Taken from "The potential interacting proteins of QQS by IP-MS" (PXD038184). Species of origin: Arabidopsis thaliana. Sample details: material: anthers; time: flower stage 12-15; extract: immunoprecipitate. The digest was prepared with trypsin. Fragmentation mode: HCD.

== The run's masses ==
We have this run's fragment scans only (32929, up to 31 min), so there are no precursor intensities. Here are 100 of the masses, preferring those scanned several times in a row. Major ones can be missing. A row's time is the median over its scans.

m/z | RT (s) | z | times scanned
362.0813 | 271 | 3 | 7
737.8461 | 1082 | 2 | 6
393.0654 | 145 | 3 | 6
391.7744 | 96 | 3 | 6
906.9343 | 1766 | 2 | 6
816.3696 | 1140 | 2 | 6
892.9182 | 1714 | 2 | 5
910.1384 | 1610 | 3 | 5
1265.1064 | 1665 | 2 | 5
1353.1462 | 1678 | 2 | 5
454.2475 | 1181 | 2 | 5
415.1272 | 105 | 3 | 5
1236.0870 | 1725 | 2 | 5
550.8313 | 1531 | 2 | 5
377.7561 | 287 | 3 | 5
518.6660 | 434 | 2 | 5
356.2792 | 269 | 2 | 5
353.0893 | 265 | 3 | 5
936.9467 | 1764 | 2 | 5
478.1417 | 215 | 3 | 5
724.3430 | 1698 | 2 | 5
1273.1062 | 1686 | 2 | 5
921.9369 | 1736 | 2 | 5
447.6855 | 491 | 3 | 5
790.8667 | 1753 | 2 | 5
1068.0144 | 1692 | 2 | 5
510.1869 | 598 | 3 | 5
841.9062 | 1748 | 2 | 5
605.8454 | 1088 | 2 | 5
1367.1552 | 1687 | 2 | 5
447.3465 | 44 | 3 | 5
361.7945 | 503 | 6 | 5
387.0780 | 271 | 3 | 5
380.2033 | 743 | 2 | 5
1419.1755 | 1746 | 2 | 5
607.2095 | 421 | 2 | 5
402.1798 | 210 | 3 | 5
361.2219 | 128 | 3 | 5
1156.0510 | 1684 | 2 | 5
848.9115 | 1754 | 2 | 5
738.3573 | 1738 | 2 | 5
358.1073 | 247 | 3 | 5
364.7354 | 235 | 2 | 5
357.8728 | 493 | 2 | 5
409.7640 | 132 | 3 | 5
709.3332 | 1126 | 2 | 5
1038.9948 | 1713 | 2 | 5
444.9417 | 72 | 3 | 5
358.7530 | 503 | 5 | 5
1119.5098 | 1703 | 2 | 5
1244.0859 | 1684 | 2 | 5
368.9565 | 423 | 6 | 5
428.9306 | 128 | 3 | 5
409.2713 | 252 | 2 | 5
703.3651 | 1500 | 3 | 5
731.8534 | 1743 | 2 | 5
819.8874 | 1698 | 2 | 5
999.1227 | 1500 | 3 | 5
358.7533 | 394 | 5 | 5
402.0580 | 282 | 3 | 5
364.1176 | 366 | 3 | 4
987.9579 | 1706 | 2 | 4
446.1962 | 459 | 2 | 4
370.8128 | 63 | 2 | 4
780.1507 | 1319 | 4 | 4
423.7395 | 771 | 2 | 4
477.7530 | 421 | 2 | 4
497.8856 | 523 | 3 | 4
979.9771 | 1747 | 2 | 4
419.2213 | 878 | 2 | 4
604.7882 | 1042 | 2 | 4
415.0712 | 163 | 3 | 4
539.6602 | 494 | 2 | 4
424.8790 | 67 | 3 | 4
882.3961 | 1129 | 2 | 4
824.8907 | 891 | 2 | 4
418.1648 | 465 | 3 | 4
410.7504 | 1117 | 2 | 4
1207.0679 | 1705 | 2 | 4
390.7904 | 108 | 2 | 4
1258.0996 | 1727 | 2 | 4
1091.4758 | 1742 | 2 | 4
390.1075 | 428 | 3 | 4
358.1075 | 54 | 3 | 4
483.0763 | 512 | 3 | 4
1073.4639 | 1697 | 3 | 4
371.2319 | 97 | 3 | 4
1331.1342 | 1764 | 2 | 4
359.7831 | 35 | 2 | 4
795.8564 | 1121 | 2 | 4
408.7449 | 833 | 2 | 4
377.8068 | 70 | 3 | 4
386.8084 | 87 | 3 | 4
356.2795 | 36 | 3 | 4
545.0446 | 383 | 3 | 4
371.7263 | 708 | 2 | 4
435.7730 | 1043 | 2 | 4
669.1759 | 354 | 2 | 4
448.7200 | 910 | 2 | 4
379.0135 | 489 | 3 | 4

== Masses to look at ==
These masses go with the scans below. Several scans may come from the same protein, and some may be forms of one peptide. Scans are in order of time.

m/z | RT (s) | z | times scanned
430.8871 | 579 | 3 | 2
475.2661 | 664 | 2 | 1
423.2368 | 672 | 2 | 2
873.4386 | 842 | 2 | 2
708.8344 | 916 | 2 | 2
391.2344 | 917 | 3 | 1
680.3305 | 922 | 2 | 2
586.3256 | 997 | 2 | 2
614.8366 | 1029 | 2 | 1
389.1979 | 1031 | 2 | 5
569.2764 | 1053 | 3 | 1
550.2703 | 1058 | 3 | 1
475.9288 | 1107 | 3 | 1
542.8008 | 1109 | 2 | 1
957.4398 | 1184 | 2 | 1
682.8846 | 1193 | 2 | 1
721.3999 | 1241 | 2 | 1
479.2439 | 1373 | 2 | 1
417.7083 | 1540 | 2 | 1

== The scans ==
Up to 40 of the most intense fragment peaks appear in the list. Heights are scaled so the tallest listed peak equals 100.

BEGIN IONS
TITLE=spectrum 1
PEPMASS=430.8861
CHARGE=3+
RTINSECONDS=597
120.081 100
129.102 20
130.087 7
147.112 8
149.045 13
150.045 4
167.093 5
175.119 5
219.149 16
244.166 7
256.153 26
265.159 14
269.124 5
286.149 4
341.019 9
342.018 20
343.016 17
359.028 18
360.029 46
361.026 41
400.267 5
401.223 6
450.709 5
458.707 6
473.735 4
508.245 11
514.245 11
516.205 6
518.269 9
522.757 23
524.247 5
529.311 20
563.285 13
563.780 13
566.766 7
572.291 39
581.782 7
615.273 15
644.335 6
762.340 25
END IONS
Candidate: FVRDEDERPK
ID confidence: 99%
Annotation:
y1 147.11
y2 244.17
y3 400.27
y4 529.31
y4(2+) 265.16
y5 644.34
y8(2+) 522.76
y9(2+) 572.29
b4 518.27
b6 762.34
b8(2+) 524.25
y1-H2O 129.10
y1-NH3 130.09
y4-H2O(2+) 256.15
y8-NH3(2+) 514.25
y9-H2O(2+) 563.29
y9-NH3(2+) 563.78
a2 219.15
int ER 286.15
int RDED 516.21
immonium F 120.08

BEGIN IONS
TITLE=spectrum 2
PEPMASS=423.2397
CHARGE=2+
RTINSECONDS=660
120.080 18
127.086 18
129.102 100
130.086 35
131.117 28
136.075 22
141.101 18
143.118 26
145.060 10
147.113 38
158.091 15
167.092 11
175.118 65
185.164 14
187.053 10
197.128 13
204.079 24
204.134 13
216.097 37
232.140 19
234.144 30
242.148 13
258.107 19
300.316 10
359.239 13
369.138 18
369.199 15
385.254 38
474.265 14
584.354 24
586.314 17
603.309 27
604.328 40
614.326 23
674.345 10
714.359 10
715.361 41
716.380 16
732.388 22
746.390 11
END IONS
Candidate: LQEQISK
ID confidence: 95%
Annotation:
y1 147.11
y2 234.14
y5 604.33
y6 732.39
b2 242.15
y1-H2O 129.10
y1-NH3 130.09
y5-H2O 586.31
y6-NH3 715.36

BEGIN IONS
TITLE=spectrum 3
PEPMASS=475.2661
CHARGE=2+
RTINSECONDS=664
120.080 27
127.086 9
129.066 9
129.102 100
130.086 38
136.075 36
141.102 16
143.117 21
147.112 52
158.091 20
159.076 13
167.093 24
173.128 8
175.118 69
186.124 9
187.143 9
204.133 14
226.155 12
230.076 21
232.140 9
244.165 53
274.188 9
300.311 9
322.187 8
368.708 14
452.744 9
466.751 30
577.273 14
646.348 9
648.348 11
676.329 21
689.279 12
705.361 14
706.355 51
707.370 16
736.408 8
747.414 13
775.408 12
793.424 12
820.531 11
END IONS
Candidate: RGEYAVVR
ID confidence: 98%
Annotation:
y1 175.12
y2 274.19
y6 736.41
y6(2+) 368.71
y7 793.42
b5 577.27
b6 676.33
b7 775.41
y1-NH3 158.09
a6 648.35
a7 747.41
parent-NH3(2+) 466.75
immonium Y 136.08

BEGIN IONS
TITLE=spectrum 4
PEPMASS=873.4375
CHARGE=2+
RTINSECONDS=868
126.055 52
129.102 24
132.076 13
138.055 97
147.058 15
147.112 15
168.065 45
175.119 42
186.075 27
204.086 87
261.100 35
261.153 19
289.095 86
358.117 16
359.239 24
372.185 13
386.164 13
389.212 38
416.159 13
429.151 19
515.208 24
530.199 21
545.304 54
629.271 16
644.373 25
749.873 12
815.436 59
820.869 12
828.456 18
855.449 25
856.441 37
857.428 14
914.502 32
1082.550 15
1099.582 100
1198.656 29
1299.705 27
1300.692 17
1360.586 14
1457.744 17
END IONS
Candidate: NC[Propionamide]SATVGQVGNVGVNQK
ID confidence: 75%
Annotation:
y1 147.11
y3 389.21
y5 545.30
y6 644.37
y8 815.44
y9 914.50
y11 1099.58
y12 1198.66
y13 1299.71
y15 1457.74
b2 289.10
y1-H2O 129.10
y3-NH3 372.19
y11-NH3 1082.55
b3-H2O 358.12
b4-H2O 429.15
b5-H2O 530.20
b6-H2O 629.27
a2 261.10

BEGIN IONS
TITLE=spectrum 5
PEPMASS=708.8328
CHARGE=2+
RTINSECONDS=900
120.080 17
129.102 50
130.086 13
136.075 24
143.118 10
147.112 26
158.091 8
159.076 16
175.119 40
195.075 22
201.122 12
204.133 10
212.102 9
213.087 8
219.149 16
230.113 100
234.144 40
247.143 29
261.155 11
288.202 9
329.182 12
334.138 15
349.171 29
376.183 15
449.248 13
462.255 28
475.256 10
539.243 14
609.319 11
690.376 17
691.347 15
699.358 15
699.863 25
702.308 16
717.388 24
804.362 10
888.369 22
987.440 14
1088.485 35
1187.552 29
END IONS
Candidate: TQVTVE[Carbamidomethyl]YYNDK
ID confidence: 75%
Annotation:
y1 147.11
y3 376.18
y4 539.24
y5 702.31
y6 888.37
y7 987.44
y8 1088.49
y9 1187.55
b2 230.11
b3 329.18
y1-H2O 129.10
y1-NH3 130.09
b2-H2O 212.10
b2-NH3 213.09
immonium Y 136.08

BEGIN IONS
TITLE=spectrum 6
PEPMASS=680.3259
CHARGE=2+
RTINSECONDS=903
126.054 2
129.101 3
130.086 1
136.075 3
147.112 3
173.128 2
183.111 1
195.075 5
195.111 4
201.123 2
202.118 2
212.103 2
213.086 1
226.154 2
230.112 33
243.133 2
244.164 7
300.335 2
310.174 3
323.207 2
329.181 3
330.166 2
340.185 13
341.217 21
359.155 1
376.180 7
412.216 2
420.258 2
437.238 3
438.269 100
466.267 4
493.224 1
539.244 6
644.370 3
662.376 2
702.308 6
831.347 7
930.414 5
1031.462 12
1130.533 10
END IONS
Candidate: TQVTVEYYNDK
ID confidence: 99%
Annotation:
y1 147.11
y3 376.18
y4 539.24
y5 702.31
y6 831.35
y7 930.41
y8 1031.46
y9 1130.53
b2 230.11
b3 329.18
y1-H2O 129.10
y1-NH3 130.09
y3-NH3 359.16
b2-H2O 212.10
b2-NH3 213.09
b4-H2O 412.22
a2 202.12
int TVE 330.17
int TVEY 493.22
immonium Y 136.08

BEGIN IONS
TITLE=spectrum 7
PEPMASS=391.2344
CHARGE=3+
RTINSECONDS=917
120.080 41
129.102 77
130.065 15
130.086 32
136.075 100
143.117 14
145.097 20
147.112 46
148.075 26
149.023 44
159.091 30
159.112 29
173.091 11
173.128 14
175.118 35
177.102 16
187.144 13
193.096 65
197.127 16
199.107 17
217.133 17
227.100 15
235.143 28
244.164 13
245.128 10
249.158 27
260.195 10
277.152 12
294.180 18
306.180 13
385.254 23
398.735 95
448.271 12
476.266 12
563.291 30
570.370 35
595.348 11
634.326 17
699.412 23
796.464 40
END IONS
Candidate: IYVPEGKPLR
ID confidence: 99%
Annotation:
y1 175.12
y3 385.25
y5 570.37
y6 699.41
y7 796.46
y7(2+) 398.74
y8(2+) 448.27
b2 277.15
a2 249.16
immonium Y 136.08

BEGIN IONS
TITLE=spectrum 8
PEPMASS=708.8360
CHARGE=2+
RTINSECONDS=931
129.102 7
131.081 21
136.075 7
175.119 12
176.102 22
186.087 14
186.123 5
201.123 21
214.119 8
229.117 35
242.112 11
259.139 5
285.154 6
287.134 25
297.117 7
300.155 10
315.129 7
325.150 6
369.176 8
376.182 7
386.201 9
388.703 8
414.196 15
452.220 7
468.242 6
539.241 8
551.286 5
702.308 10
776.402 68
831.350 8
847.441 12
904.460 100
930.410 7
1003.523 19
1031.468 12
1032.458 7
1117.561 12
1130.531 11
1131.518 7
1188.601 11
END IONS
Relative to scan 6, this peptide measures about 57.02 Da heavier. Shared peaks include that scan's y3, y4, y5, y6, y7, y8 and y9. Moved by the same mass: scan 6's b2 to 287.13, b3 to 386.20.
Candidate: [Carbamidomethyl]-TQVTVEYYNDK
ID confidence: 65%
Annotation:
y3 376.18
y4 539.24
y5 702.31
y6 831.35
y7 930.41
y8 1031.47
y9 1130.53
b2 287.13
b3 386.20
y1-H2O 129.10
b3-NH3 369.18
a1 131.08
a2 259.14
immonium Y 136.08

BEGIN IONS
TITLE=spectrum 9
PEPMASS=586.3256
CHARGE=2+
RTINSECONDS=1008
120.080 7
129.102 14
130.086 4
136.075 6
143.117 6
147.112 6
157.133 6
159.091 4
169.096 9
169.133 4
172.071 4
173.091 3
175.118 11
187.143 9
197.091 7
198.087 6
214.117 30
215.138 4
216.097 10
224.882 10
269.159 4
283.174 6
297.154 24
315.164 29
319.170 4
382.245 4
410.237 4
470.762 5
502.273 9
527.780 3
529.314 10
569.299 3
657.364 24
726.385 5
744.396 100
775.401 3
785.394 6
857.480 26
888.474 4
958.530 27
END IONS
Candidate: VNTISAGPLGSR
ID confidence: 99%
Annotation:
y1 175.12
y3 319.17
y7 657.36
y8 744.40
y9 857.48
y10 958.53
b2 214.12
b3 315.16
y8-H2O 726.39
y10-H2O(2+) 470.76
y11-H2O(2+) 527.78
b2-NH3 197.09
b3-H2O 297.15
b4-H2O 410.24
int TI-CO 187.14
int NT-H2O 198.09
int TI 215.14
int NT 216.10

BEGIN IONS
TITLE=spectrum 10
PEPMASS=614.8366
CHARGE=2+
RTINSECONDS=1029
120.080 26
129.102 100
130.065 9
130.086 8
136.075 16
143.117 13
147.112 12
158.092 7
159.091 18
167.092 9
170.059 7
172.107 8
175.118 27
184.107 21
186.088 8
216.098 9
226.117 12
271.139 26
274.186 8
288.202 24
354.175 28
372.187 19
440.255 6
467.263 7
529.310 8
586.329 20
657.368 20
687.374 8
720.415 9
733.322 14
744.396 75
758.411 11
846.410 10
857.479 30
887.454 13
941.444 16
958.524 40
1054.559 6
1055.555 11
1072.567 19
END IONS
Relative to scan 9, the neutral mass is about 57.02 Da heavier. Shared peaks include that scan's y1, y7, y8, y9 and y10. Shifted by that mass: that scan's b2 to 271.14, b3 to 372.19.
Candidate: [Carbamidomethyl]-VNTISAGPLGSR
ID confidence: 85%
Annotation:
y1 175.12
y5 529.31
y6 586.33
y7 657.37
y8 744.40
y9 857.48
y10 958.52
y11 1072.57
b2 271.14
b3 372.19
b11 1054.56
y1-NH3 158.09
y11-NH3 1055.56
b3-H2O 354.18
b4-H2O 467.26
a1 129.10
int NT 216.10
int AGP 226.12

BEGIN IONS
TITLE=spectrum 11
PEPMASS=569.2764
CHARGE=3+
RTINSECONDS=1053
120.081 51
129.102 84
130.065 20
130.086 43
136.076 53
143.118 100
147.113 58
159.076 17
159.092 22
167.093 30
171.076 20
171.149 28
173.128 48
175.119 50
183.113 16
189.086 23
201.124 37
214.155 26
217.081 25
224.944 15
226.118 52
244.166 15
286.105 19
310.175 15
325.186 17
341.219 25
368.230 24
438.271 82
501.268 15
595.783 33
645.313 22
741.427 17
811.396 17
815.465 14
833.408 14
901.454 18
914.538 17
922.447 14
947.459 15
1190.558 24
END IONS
Candidate: LSSEVGWNH[Carbamidomethyl]YDTIK
ID confidence: 25%
Could also be: LSSEVGWNHYD[Carbamidomethyl]TIK [10%]
Annotation (top candidate):
y1 147.11
y6 833.41
y7 947.46
y9 1190.56
y9(2+) 595.78
y10(2+) 645.31
b2 201.12
y1-H2O 129.10
y1-NH3 130.09
b2-H2O 183.11
a2 173.13
immonium Y 136.08
immonium W 159.09

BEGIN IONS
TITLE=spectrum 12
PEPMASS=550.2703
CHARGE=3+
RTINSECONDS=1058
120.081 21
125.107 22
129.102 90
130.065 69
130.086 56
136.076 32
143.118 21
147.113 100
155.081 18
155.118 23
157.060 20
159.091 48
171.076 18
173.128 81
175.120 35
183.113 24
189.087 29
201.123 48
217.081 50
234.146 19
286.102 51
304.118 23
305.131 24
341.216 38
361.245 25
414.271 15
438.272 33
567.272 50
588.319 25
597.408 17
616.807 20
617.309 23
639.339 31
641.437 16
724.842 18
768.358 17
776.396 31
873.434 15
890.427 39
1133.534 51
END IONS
Candidate: LSSEVGWNHYDTIK
ID confidence: 99%
Annotation:
y1 147.11
y3 361.25
y5 639.34
y6 776.40
y7 890.43
y9 1133.53
y9(2+) 567.27
y10(2+) 616.81
y12(2+) 724.84
y13(2+) 768.36
b2 201.12
y1-H2O 129.10
y1-NH3 130.09
b2-H2O 183.11
a2 173.13
int SE-CO 189.09
int SE 217.08
immonium Y 136.08
immonium W 159.09
y10(2+) isotope 617.31

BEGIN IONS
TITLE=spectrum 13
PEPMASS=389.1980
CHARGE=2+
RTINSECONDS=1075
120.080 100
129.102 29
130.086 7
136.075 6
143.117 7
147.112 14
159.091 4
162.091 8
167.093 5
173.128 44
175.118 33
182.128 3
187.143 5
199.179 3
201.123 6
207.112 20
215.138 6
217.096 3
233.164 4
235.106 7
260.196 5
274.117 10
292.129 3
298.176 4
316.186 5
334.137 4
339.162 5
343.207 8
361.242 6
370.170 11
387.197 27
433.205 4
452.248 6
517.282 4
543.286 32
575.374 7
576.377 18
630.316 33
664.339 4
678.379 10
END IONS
Candidate: FSGVPDR
ID confidence: 99%
Annotation:
y1 175.12
y3 387.20
y5 543.29
y6 630.32
b2 235.11
b3 292.13
y3-NH3 370.17
b2-H2O 217.10
b3-H2O 274.12
a2 207.11
immonium F 120.08

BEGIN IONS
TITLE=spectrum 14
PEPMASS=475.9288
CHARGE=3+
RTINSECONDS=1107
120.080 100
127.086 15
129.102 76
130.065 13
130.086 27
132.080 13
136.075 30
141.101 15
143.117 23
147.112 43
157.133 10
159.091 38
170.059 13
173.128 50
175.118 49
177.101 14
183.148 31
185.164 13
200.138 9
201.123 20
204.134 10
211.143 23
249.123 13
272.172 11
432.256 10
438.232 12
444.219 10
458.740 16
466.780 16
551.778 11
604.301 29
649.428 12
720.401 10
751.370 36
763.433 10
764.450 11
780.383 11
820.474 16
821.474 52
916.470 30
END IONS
Candidate: LPLWPSKEEAQK
ID confidence: 90%
Annotation:
y1 147.11
y8 916.47
y8(2+) 458.74
y9(2+) 551.78
y11(3+) 438.23
b2 211.14
y1-H2O 129.10
y1-NH3 130.09
a2 183.15
immonium W 159.09

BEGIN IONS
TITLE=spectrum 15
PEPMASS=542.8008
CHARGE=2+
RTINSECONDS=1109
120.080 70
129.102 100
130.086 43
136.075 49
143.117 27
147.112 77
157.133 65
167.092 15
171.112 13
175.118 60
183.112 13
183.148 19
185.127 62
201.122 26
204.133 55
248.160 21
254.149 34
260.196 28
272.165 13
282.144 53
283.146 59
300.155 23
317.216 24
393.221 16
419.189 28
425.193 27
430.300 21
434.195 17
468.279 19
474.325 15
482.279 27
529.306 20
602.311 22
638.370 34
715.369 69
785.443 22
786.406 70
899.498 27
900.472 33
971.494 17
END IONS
Candidate: LADFGVLH[Carbamidomethyl]R
ID confidence: 75%
Annotation:
y1 175.12
y3 482.28
y5 638.37
y6 785.44
y6(2+) 393.22
y7 900.47
y8 971.49
b2 185.13
b3 300.16
b3-H2O 282.14
a2 157.13
int DFGV 419.19
immonium F 120.08

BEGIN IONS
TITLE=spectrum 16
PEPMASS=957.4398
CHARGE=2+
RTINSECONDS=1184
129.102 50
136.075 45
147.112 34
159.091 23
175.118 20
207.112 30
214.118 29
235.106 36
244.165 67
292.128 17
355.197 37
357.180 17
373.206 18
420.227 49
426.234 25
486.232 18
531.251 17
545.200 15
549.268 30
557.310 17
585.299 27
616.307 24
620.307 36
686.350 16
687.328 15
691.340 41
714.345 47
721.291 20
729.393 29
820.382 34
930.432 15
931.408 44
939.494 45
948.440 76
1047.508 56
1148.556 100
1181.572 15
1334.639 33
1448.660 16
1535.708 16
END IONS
Candidate: YAGSSNWTVQEAAEC[Propionamide]VK
ID confidence: 75%
Annotation:
y1 147.11
y3 420.23
y4 549.27
y5 620.31
y6 691.34
y7 820.38
y8 948.44
y9 1047.51
y10 1148.56
y11 1334.64
y13 1535.71
b2 235.11
b3 292.13
y1-H2O 129.10
y8-H2O 930.43
y8-NH3 931.41
a2 207.11
immonium Y 136.08
immonium W 159.09

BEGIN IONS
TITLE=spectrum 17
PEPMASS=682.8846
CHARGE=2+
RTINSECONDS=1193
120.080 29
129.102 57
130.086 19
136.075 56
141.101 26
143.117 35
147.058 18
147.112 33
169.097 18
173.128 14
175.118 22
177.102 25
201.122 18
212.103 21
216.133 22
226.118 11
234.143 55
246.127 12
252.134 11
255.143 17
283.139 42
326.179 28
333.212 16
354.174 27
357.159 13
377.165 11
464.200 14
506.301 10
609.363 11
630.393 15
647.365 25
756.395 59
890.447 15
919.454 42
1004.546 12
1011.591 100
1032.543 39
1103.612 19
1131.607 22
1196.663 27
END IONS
Candidate: APGGAPANVAIAISR
ID confidence: 99%
Annotation:
y1 175.12
y6 630.39
y10 1011.59
y10(2+) 506.30
y13 1196.66
y14(2+) 647.37
b2 169.10
b3 226.12
b4 283.14
b5 354.17
b13 1103.61
a2 141.10
a4 255.14
a5 326.18
int PGG 212.10

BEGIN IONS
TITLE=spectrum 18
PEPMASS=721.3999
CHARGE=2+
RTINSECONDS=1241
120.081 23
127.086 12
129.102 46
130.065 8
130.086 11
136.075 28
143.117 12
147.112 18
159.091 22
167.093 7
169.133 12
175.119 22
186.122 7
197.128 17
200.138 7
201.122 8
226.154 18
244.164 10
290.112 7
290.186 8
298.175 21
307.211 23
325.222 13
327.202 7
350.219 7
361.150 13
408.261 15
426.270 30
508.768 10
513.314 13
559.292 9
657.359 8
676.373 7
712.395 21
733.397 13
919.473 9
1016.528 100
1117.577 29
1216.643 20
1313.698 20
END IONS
Candidate: KPVTPWGYPALGR
ID confidence: 99%
Annotation:
y1 175.12
y5 513.31
y6 676.37
y7 733.40
y8 919.47
y9 1016.53
y9(2+) 508.77
y10 1117.58
y10(2+) 559.29
y11 1216.64
y12 1313.70
b2 226.15
b3 325.22
b4 426.27
b3-H2O 307.21
b4-H2O 408.26
parent-H2O(2+) 712.40
int PV-CO 169.13
int PV 197.13
int VT 201.12
int PVT 298.18
immonium Y 136.08
immonium W 159.09

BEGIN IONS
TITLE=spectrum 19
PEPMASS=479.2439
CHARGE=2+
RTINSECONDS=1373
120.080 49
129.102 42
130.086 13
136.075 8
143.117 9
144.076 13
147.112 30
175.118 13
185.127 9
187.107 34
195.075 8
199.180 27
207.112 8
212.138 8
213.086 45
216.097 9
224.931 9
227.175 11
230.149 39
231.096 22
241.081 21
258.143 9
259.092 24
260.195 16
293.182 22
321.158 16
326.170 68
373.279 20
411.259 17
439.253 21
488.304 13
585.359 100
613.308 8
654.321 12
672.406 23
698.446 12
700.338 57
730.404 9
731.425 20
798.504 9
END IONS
Candidate: GVFSFVC[Propionamide]K
ID confidence: 25%
Could also be: GVFTFVC[Carbamidomethyl]K [15%]
Annotation (top candidate):
y1 147.11
y2 321.16
y5 654.32
y1-NH3 130.09
a2 129.10
immonium F 120.08

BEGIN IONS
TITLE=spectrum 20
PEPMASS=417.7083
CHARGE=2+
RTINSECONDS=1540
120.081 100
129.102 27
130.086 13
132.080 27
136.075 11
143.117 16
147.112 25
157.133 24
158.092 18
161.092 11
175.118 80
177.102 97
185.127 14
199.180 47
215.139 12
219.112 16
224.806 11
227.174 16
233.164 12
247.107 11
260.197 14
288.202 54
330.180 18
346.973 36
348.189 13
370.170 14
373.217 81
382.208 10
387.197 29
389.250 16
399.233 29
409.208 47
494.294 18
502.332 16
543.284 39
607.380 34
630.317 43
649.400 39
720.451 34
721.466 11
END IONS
Candidate: none found

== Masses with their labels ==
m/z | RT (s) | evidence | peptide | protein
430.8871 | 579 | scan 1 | FVRDEDERPK | F3H
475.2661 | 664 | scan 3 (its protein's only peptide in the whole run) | RGEYAVVR | Metal ion-binding protein (F4IX22) (rests on one peptide)
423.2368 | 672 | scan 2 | LQEQISK | VHA-C (or a close relative)
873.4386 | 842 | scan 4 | NC[Propionamide]SATVGQVGNVGVNQK (uncertain) | rpl2-A, if the peptide is right
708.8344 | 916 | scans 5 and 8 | TQVTVE[Carbamidomethyl]YYNDK (uncertain) | SAM1, if the peptide is right
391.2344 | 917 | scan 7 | IYVPEGKPLR | PDC2
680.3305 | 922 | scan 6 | TQVTVEYYNDK | SAM1
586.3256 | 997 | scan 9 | VNTISAGPLGSR | MOD1
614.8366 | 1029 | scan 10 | [Carbamidomethyl]-VNTISAGPLGSR | MOD1
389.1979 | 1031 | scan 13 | FSGVPDR | -
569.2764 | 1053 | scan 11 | LSSEVGWNH[Carbamidomethyl]YDTIK (only a guess) | RPL13AA (or a close relative), if the peptide is right
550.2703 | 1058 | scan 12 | LSSEVGWNHYDTIK | RPL13AA (or a close relative)
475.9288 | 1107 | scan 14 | LPLWPSKEEAQK | At3g59480
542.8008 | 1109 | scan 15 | LADFGVLH[Carbamidomethyl]R (uncertain) | THRRS, if the peptide is right
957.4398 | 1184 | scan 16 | YAGSSNWTVQEAAEC[Propionamide]VK (uncertain) | MOD1, if the peptide is right
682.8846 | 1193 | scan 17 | APGGAPANVAIAISR | At3g59480
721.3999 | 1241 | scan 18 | KPVTPWGYPALGR | rpl2-A
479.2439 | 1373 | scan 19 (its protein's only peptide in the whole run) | GVFSFVC[Propionamide]K (only a guess) | RPP3B, if the peptide is right (rests on one peptide)
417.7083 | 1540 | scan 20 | not assigned | -

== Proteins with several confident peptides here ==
- Scans 14 and 17: 2 peptides of Probable fructokinase-4 (At3g59480, Q9M1B9). These scans cover residues 39-53 and 176-187 of its 326 residues.